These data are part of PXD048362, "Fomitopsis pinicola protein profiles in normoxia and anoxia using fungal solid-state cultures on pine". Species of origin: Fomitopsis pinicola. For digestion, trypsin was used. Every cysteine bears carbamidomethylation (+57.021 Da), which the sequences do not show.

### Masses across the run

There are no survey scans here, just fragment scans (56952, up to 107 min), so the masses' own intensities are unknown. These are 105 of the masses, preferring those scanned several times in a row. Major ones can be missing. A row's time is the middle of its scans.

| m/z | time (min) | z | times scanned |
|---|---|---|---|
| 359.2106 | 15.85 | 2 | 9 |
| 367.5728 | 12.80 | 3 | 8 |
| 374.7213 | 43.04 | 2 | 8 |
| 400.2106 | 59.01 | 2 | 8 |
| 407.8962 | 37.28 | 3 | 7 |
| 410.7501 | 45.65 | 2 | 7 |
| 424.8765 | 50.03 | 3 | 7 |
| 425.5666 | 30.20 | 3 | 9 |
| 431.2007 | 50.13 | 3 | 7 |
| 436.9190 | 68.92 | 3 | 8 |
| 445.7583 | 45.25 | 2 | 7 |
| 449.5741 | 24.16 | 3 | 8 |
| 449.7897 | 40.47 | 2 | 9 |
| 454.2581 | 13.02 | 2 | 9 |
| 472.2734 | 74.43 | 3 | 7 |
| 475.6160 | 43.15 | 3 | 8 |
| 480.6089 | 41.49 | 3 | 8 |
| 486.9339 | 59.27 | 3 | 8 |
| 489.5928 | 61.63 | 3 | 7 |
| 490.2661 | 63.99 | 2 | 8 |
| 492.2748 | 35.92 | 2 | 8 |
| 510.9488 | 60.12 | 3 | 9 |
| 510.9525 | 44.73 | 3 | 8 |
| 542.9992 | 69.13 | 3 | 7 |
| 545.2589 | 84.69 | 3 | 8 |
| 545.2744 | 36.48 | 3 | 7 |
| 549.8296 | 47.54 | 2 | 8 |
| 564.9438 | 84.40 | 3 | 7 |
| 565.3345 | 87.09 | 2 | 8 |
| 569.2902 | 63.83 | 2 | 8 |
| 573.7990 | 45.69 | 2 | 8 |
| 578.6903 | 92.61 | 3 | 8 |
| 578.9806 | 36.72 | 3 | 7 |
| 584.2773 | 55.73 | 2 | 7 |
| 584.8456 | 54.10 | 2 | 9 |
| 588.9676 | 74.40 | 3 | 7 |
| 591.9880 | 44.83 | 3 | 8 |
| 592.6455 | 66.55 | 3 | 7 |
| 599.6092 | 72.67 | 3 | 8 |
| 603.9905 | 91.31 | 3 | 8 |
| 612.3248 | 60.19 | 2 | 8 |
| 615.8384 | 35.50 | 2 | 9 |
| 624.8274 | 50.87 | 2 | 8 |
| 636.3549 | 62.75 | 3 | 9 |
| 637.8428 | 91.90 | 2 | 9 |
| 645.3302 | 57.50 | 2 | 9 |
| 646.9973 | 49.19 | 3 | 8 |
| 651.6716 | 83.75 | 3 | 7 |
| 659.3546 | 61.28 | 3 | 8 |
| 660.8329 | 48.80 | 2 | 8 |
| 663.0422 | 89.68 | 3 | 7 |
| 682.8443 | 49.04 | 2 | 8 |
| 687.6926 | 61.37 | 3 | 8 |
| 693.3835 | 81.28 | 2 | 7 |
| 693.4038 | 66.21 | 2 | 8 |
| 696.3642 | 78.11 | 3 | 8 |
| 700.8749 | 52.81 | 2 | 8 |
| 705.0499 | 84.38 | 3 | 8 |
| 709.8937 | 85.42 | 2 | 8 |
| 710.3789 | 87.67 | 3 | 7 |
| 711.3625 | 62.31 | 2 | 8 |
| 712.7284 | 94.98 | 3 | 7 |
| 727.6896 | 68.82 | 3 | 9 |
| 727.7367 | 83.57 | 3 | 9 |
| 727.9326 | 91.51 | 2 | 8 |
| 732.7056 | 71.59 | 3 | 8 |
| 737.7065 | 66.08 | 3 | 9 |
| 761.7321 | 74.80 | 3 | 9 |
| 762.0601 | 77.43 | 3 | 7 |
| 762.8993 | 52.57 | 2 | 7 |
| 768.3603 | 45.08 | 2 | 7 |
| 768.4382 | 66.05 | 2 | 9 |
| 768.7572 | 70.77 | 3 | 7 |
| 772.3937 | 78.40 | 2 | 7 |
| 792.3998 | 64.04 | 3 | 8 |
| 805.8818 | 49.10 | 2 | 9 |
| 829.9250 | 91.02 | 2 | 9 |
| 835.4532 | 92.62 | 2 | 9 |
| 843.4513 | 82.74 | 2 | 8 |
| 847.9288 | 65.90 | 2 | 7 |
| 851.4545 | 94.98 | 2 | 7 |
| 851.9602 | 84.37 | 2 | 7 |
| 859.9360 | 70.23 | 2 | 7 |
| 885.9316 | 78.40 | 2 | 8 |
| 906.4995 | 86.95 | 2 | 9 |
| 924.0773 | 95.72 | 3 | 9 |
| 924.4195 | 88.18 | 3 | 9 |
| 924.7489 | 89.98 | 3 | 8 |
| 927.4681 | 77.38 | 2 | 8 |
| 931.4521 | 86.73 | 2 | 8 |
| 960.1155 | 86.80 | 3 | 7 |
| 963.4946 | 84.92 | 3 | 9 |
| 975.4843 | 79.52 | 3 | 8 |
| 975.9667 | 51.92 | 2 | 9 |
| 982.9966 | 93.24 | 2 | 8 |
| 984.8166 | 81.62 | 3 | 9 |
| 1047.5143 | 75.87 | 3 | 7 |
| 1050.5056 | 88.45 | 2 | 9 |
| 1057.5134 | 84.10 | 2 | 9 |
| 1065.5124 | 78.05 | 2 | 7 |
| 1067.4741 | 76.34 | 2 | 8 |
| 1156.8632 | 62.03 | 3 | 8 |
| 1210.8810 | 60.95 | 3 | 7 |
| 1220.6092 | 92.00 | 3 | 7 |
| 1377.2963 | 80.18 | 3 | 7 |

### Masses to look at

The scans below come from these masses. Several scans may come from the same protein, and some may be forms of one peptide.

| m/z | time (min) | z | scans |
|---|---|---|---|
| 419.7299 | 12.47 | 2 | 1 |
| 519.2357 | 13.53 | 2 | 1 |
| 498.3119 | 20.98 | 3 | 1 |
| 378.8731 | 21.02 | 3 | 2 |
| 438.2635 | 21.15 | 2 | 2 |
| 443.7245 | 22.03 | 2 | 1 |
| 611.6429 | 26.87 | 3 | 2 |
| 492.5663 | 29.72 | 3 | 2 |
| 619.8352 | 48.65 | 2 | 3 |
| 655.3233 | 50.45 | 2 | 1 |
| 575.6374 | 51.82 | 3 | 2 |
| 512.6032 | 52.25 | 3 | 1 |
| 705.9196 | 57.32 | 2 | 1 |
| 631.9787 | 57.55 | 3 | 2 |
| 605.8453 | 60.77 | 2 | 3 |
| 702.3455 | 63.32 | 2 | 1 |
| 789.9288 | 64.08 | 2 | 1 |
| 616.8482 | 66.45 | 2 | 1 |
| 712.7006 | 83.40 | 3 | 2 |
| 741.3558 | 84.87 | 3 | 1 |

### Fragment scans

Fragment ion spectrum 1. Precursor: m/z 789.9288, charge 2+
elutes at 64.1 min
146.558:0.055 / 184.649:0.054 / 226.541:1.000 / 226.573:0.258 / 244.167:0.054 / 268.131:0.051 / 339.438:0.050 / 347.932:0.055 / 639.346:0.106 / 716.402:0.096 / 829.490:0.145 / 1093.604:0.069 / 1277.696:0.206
Interpretation: TSIPSTYIQAIQTR
Confidence: 0.90
Other candidates: none found
Annotated peaks:
- y11^2+, 639.35
- y6, 716.40
- y7, 829.49
- y9, 1093.60
- y11, 1277.70

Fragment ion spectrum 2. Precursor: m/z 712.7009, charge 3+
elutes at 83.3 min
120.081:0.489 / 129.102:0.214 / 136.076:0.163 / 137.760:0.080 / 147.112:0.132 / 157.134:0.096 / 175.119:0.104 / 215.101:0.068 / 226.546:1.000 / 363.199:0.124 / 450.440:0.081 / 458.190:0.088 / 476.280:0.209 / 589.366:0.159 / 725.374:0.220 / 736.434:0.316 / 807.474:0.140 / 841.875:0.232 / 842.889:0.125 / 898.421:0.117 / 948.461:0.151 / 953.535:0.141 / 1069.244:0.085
Interpretation: AIAHFNAPGSTDFAFLLSTR
Confidence: 0.90
Other candidates: none found
Annotated peaks:
- imm F, 120.08
- a2, 157.13
- y1, 175.12
- y3, 363.20
- internal PGSTD, 458.19
- y4, 476.28
- y5, 589.37
- b7, 725.37
- y6, 736.43
- y7, 807.47
- b10-H2O, 948.46

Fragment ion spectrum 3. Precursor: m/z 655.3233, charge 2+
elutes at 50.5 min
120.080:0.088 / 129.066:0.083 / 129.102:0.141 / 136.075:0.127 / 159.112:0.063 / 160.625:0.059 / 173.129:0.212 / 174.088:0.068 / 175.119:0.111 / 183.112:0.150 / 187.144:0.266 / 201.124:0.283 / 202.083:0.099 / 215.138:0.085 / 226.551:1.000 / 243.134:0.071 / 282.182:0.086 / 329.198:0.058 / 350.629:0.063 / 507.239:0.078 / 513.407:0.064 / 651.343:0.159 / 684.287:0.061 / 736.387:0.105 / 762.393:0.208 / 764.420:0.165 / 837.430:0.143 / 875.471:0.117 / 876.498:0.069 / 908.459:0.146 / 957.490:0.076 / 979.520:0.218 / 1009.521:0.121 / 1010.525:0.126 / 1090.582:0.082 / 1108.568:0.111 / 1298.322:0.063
Interpretation: NSESQLYEALR
Confidence: 0.99
Other candidates: none found
Annotated peaks:
- imm Y, 136.08
- a2, 174.09
- y1, 175.12
- b2, 202.08
- y5, 651.34
- y6, 764.42
- y7-NH3, 875.47
- y8, 979.52
- y9, 1108.57

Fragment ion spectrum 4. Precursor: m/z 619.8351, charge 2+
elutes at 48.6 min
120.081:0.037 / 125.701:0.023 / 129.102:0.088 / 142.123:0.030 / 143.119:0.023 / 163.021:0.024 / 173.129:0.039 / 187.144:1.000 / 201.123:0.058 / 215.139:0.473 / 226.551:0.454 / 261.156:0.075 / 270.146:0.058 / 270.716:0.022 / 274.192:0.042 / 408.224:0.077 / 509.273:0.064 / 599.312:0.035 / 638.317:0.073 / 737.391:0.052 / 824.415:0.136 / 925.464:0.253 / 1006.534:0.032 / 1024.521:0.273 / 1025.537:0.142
Interpretation: TIVTSVETFNK
Confidence: 0.99
Other candidates: none found
Annotated peaks:
- imm F, 120.08
- y1-H2O, 129.10
- internal VT-CO, 173.13
- a2, 187.14
- internal VT, 201.12
- b2, 215.14
- y2, 261.16
- y3, 408.22
- y4, 509.27
- y5, 638.32
- y6, 737.39
- y7, 824.42
- y8, 925.46
- y9-H2O, 1006.53
- y9, 1024.52

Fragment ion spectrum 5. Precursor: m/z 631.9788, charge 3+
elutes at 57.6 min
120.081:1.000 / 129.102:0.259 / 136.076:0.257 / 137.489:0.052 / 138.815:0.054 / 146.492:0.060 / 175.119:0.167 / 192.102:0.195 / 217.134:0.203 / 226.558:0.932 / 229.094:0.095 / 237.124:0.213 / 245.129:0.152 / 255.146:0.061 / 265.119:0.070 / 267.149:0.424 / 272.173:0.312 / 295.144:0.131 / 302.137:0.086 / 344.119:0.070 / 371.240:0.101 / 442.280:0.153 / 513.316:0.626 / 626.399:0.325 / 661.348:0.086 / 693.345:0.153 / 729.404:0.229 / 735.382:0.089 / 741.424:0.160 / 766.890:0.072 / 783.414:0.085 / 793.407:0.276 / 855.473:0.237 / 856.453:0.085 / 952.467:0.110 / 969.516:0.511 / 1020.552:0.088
Interpretation: YTPFTEAYKPQVFM(+15.99)R
Confidence: 0.90
Other candidates: none found
Annotated peaks:
- imm F, 120.08
- imm Y, 136.08
- y1, 175.12
- a2, 237.12
- b2, 265.12
- internal TEA, 302.14
- y11-CH4SO^2+, 661.35
- y11^2+, 693.35
- y6-CH4SO, 729.40
- y12^2+, 766.89
- y6, 793.41
Probably co-isolated: FFNNDIAAVPR, charge 2, m/z 632.33; its peaks: y2 272.17, b2 295.14, y3 371.24, y4 442.28, y5 513.32, y6 626.40, y7 741.42, y8 855.47, y9 969.52

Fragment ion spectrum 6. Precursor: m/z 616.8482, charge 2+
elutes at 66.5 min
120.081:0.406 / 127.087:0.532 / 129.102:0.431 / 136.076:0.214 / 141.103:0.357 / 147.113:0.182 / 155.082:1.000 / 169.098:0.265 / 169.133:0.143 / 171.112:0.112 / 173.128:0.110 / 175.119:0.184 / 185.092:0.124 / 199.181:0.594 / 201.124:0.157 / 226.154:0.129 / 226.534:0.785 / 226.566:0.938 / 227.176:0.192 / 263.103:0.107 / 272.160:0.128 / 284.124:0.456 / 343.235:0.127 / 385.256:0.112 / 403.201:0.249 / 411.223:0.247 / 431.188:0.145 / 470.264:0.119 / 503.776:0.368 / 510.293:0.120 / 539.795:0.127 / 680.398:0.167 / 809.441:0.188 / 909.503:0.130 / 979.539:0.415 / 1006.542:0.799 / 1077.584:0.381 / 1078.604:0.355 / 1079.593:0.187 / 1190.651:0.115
Interpretation: GPVGLEGLVTYK
Confidence: 0.99
Other candidates: none found
Annotated peaks:
- a2, 127.09
- y1-H2O, 129.10
- imm Y, 136.08
- y1, 147.11
- b2, 155.08
- a3, 226.15
- y3, 411.22
- y4, 510.29
- y6, 680.40
- y7, 809.44
- y9, 979.54

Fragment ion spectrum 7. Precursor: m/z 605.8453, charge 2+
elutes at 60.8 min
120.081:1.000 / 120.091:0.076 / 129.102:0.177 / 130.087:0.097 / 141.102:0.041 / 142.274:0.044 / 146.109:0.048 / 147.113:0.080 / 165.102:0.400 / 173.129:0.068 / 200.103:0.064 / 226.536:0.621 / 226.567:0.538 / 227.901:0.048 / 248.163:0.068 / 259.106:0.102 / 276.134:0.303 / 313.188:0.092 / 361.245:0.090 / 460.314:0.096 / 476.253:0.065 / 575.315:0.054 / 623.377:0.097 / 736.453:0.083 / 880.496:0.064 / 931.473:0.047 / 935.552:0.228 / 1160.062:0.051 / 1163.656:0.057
Interpretation: FQAQIYVLTK
Confidence: 0.99
Other candidates: none found
Annotated peaks:
- imm F, 120.08
- y1-H2O, 129.10
- y1-NH3, 130.09
- y1, 147.11
- internal QA, 200.10
- y2, 248.16
- b2-NH3, 259.11
- b2, 276.13
- internal AQI, 313.19
- y3, 361.25
- y4, 460.31
- internal AQIY, 476.25
- y5, 623.38
- y6, 736.45
- y8, 935.55

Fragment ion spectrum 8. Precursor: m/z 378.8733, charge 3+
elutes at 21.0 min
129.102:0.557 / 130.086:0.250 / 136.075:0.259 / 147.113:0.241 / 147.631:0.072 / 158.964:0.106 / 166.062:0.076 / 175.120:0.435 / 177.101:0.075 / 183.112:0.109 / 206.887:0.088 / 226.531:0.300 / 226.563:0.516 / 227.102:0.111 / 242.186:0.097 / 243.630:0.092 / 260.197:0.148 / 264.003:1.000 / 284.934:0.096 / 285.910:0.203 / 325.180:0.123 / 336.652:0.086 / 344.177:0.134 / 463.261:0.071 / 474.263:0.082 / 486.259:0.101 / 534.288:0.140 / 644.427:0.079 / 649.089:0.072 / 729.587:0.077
Interpretation: IKEDPEYLK
Confidence: 0.85
Other candidates: none found
Annotated peaks:
- y1-H2O, 129.10
- y1-NH3, 130.09
- imm Y, 136.08
- y1, 147.11
- b2, 242.19
- b4^2+, 243.63
- y2, 260.20
- y5^2+, 325.18
- b4, 486.26
- y4-H2O, 534.29

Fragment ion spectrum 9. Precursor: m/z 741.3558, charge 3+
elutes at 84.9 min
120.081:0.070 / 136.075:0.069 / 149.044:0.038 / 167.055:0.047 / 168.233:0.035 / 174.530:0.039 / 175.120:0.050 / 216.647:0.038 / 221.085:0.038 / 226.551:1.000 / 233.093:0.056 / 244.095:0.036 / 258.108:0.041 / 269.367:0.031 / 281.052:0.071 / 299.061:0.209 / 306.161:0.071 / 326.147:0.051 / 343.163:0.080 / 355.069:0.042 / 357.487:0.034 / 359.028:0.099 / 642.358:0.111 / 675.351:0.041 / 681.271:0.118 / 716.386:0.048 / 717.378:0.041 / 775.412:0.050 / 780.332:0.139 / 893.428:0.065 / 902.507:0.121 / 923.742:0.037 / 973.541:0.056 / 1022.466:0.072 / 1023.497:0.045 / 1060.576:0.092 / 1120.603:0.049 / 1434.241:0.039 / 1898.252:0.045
Interpretation: VDQIQDKEMLELVDMEMR
Confidence: 0.90
Other candidates: none found
Annotated peaks:
- y1, 175.12
- y2, 306.16
- b3, 343.16
- y5, 681.27
- y6, 780.33
- y7, 893.43
- y8, 1022.47

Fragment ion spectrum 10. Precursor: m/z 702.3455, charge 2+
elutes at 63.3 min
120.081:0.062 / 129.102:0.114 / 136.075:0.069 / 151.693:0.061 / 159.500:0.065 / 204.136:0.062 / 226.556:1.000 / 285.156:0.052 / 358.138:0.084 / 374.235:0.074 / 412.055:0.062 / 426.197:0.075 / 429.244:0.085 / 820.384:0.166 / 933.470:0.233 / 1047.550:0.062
Interpretation: GENGILADEMGLGK
Confidence: 0.90
Other candidates: none found
Annotated peaks:
- y1-H2O, 129.10
- y2, 204.14
- internal NGI, 285.16
- b4, 358.14
- y4, 374.24
- y8, 820.38
- y9, 933.47

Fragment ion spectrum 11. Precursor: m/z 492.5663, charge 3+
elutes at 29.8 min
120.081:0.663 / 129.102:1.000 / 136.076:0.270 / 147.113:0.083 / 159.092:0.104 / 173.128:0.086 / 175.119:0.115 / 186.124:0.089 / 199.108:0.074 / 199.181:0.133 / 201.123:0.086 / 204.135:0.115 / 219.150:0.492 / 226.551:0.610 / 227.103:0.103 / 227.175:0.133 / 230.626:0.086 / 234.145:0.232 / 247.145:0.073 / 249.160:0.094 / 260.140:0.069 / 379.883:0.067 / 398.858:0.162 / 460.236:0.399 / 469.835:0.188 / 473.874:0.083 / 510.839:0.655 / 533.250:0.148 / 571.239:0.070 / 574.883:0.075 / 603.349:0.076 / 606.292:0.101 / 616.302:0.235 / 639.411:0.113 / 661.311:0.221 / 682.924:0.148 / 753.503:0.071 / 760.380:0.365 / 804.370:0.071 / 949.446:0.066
Interpretation: MKWPEGTADPESK
Confidence: 0.90
Other candidates: none found
Annotated peaks:
- y1-H2O, 129.10
- y1, 147.11
- imm W, 159.09
- y4^2+, 230.63
- y2, 234.15
- b2, 260.14
- y4, 460.24
- y8, 804.37

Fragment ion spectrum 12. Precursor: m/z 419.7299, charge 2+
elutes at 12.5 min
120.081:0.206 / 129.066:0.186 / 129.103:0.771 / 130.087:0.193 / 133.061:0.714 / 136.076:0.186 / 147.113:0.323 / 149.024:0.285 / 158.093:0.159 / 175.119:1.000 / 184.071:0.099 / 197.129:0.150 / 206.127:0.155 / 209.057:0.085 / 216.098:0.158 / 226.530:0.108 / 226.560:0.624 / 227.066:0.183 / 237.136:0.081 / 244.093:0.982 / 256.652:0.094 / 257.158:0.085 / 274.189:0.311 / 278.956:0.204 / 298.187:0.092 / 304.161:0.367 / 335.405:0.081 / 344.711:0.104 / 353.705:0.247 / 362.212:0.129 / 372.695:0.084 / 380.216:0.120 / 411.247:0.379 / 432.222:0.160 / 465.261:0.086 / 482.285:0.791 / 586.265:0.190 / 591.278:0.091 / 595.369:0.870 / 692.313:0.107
Interpretation: DQLAHVR
Confidence: 0.99
Other candidates: none found
Annotated peaks:
- y1-NH3, 158.09
- y1, 175.12
- a2, 216.10
- b2-NH3, 227.07
- internal HV, 237.14
- b2, 244.09
- y2-NH3, 257.16
- y2, 274.19
- y5^2+, 298.19
- y6-NH3^2+, 353.71
- y3, 411.25
- y4-NH3, 465.26
- y4, 482.29
- y5, 595.37

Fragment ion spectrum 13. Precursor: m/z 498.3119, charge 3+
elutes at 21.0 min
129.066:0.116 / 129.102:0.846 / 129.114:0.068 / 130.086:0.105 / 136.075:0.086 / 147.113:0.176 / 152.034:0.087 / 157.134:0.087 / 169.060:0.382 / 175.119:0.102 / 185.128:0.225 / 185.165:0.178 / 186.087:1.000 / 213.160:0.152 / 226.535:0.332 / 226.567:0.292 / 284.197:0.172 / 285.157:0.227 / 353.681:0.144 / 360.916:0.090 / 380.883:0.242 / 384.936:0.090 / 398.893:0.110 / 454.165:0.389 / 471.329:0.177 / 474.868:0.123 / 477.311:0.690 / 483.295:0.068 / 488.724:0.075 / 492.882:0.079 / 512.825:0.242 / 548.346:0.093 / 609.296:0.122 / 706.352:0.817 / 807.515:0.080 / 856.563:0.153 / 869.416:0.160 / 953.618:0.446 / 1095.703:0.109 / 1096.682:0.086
Interpretation: GQVIAAPGSIKPVKK
Confidence: 0.99
Other candidates: none found
Annotated peaks:
- y1-H2O, 129.10
- y1-NH3, 130.09
- y1, 147.11
- internal IA-CO, 157.13
- b2-NH3, 169.06
- internal IA, 185.13
- internal VI-CO, 185.17
- b2, 186.09
- internal VI, 213.16
- internal VIA, 284.20
- b3, 285.16
- y4, 471.33
- y9^2+, 477.31
- internal PGSIK, 483.30
- y10^2+, 512.83
- y11^2+, 548.35
- y8, 856.56
- y9, 953.62
- y11, 1095.70

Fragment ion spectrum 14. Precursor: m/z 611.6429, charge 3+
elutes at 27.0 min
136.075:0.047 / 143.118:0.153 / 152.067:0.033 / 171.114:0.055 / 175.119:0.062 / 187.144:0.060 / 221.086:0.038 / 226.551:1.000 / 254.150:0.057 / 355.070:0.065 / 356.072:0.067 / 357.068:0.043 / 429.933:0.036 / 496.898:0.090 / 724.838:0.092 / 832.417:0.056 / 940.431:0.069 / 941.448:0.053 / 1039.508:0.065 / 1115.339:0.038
Interpretation: GITINSAHVEYESEKR
Confidence: 0.90
Other candidates: none found
Annotated peaks:
- imm Y, 136.08
- a2, 143.12
- b2, 171.11
- y1, 175.12
- b3-H2O, 254.15
- y12^2+, 724.84
- y7, 940.43
- y8, 1039.51

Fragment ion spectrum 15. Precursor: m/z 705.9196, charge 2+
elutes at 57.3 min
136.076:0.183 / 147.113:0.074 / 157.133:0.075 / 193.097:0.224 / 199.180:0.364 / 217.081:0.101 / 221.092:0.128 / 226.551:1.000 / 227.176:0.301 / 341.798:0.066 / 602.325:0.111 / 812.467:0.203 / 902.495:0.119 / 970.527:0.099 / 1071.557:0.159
Interpretation: LLITGTPLQNNVK
Confidence: 0.90
Other candidates: none found
Annotated peaks:
- y1, 147.11
- a2, 199.18
- b2, 227.18
- y5, 602.33
- y7, 812.47
- y9, 970.53

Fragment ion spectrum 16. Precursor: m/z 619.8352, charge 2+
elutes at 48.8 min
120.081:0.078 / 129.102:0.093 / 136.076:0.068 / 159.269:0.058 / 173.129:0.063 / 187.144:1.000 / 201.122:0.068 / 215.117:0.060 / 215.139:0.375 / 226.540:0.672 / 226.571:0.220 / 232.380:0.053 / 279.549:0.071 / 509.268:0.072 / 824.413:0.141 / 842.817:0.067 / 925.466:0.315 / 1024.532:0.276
The same precursor as scan 4 and at about the same time. Shared peaks include scan 4's b2, y4, y7, y8 and y9.
Interpretation: TIVTSVETFNK
Confidence: 0.90
Other candidates: none found
Annotated peaks:
- imm F, 120.08
- y1-H2O, 129.10
- internal VT-CO, 173.13
- a2, 187.14
- internal VT, 201.12
- b2, 215.14
- y4, 509.27
- y7, 824.41
- y8, 925.47
- y9, 1024.53

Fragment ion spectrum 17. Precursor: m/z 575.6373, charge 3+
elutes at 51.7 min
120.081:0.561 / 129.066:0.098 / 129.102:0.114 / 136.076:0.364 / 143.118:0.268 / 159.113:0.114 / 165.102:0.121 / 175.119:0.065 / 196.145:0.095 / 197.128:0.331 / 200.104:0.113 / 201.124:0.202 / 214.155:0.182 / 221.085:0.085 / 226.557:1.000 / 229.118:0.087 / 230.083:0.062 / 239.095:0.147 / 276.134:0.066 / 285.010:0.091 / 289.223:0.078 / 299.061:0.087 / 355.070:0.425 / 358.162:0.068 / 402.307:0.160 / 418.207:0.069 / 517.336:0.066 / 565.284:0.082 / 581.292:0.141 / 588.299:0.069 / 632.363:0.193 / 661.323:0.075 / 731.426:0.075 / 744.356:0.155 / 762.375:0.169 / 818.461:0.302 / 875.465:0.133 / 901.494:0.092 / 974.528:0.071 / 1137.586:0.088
Compared with scan 7, this peptide measures about 514.21 Da heavier. The peaks in common include that scan's b2. Moved by the same mass: that scan's y1 to 661.32 (y6 here), y2 to 762.38 (y7 here), y3 to 875.47 (y8 here), y4 to 974.53 (y9 here), y5 to 1137.59 (y10 here).
Interpretation: FQAQIYVLTKDEGGR
Confidence: 0.99
Other candidates: none found
Annotated peaks:
- imm F, 120.08
- imm Y, 136.08
- y1, 175.12
- b2, 276.13
- y4, 418.21
- y6, 661.32
- y7-H2O, 744.36
- y7, 762.38
- y8, 875.47
- y9, 974.53
- y10, 1137.59

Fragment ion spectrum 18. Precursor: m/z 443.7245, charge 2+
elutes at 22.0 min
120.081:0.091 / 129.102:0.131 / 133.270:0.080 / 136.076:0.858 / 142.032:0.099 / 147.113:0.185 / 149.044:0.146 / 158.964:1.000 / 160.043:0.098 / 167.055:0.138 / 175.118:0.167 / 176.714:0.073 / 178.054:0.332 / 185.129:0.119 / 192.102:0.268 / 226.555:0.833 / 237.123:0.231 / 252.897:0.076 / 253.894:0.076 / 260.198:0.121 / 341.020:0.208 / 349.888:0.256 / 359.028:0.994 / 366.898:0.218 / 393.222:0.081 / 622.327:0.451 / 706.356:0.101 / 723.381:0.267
Interpretation: YTGTAFAR
Confidence: 0.95
Other candidates: none found
Annotated peaks:
- imm F, 120.08
- imm Y, 136.08
- y1, 175.12
- a2, 237.12
- y3, 393.22
- y6, 622.33
- y7-NH3, 706.36
- y7, 723.38

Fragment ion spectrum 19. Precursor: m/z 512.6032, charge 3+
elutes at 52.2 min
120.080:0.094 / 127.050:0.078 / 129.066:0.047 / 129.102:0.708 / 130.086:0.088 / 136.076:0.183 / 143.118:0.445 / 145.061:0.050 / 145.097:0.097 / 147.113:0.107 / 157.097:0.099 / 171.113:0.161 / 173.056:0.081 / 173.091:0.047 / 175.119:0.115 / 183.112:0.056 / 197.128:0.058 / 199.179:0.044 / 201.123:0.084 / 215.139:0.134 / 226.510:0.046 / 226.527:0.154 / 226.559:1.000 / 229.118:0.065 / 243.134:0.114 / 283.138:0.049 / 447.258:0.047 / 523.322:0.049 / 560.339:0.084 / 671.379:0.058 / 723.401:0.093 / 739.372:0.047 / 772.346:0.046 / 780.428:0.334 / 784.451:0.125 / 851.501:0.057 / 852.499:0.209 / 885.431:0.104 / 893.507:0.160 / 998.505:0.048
Interpretation: GDEVEIIGYGDKLK
Confidence: 0.90
Other candidates: none found
Annotated peaks:
- y1-H2O, 129.10
- y1-NH3, 130.09
- imm Y, 136.08
- a2, 145.06
- y1, 147.11
- b2, 173.06
- y8^2+, 447.26
- y5, 560.34
- y6, 723.40
- y7, 780.43
- y8, 893.51

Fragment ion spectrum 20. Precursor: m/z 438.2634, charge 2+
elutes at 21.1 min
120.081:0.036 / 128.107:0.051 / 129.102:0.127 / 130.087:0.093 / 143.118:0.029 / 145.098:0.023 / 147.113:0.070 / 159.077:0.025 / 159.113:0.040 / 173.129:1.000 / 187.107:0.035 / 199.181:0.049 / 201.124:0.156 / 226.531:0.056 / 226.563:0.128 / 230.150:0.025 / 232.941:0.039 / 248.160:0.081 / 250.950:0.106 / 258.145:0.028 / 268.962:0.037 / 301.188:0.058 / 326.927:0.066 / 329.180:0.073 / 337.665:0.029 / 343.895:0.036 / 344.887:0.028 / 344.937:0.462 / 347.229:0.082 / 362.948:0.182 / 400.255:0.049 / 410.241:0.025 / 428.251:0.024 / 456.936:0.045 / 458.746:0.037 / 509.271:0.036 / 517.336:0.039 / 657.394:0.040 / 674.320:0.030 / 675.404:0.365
Interpretation: TVGTGIVTK
Confidence: 0.99
Other candidates: none found
Annotated peaks:
- y1-H2O, 129.10
- y1-NH3, 130.09
- y1, 147.11
- internal GT, 159.08
- a2, 173.13
- b2, 201.12
- a3, 230.15
- y2, 248.16
- b3, 258.15
- internal GTGI, 329.18
- y3, 347.23
- y5, 517.34
- y7-H2O, 657.39
- y7, 675.40

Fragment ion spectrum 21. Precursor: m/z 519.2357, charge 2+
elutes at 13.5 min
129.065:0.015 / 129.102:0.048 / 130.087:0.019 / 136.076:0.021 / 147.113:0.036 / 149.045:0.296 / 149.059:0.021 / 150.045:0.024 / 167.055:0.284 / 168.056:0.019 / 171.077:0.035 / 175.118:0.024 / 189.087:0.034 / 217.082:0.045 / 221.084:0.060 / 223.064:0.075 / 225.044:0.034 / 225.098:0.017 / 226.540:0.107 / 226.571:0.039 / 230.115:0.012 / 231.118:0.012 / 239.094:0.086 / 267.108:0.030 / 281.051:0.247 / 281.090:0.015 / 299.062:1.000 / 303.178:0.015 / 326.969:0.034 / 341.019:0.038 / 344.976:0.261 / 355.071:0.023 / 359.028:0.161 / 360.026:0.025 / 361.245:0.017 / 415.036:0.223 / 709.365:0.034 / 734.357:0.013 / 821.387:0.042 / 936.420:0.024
Interpretation: TDSDEETLK
Confidence: 0.90
Other candidates: none found
Annotated peaks:
- y1-H2O, 129.10
- y1-NH3, 130.09
- y1, 147.11
- a2, 189.09
- b2, 217.08
- y3, 361.25
- y6, 734.36
- y7, 821.39
- y8, 936.42

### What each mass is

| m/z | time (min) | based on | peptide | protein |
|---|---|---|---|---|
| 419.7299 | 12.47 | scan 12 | DQLAHVR | non-specific serine/threonine protein kinase (S8FRF6) |
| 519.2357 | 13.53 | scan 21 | TDSDEETLK | Transcription regulator (S8FH70) |
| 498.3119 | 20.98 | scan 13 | GQVIAAPGSIKPVKK | Elongation factor Tu (S8G0Q5) |
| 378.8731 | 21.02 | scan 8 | IKEDPEYLK | Transcription regulator (S8FH70) |
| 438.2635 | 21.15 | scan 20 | TVGTGIVTK | Elongation factor Tu (S8G0Q5) |
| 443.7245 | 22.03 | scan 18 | YTGTAFAR | Transcription regulator (S8FH70) |
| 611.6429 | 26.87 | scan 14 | GITINSAHVEYESEKR | Elongation factor Tu (S8G0Q5) |
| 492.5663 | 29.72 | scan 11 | MKWPEGTADPESK | Elongation factor Tu (S8G0Q5) |
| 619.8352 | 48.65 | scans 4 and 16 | TIVTSVETFNK | Elongation factor Tu (S8G0Q5) |
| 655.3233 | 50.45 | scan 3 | NSESQLYEALR | Transcription regulator (S8FH70) |
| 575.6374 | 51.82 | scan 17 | FQAQIYVLTKDEGGR | Elongation factor Tu (S8G0Q5) |
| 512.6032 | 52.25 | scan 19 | GDEVEIIGYGDKLK | Elongation factor Tu (S8G0Q5) |
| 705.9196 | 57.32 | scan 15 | LLITGTPLQNNVK | Transcription regulator (S8FH70) |
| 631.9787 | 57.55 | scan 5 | YTPFTEAYKPQVFM(+15.99)R | Elongation factor Tu (S8G0Q5) |
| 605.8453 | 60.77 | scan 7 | FQAQIYVLTK | Elongation factor Tu (S8G0Q5) |
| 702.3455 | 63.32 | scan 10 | GENGILADEMGLGK | Transcription regulator (S8FH70) |
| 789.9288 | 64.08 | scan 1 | TSIPSTYIQAIQTR | glutamate-5-semialdehyde dehydrogenase (S8ECU8) |
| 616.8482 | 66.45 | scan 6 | GPVGLEGLVTYK | glutamate-5-semialdehyde dehydrogenase (S8ECU8) |
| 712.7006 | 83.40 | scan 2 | AIAHFNAPGSTDFAFLLSTR | Transcription regulator (S8FH70) |
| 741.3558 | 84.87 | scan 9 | VDQIQDKEMLELVDMEMR | Elongation factor Tu (S8G0Q5) |

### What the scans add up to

- Scans 1 and 6: 2 peptides of glutamate-5-semialdehyde dehydrogenase (FOMPIDRAFT_135963, S8ECU8, Fomitopsis schrenkii). These scans cover residues 178-191 and 412-423 of its 463 residues.
- Scans 2, 3, 8, 10, 15, 18 and 21: 7 peptides of Transcription regulator (FOMPIDRAFT_38562, S8FH70, Fomitopsis schrenkii). These scans cover residues 247-255, 279-292, 341-348, 400-410, 418-430, 551-559 and 624-643 of its 1320 residues.
- Scans 4, 5, 7, 9, 11, 13, 14, 16, 17, 19 and 20: 10 peptides of Elongation factor Tu (FOMPIDRAFT_1022100, S8G0Q5, Fomitopsis schrenkii). These scans cover residues 121-136, 199-216, 303-327, 353-397, 405-417 and 451-459 of its 464 residues.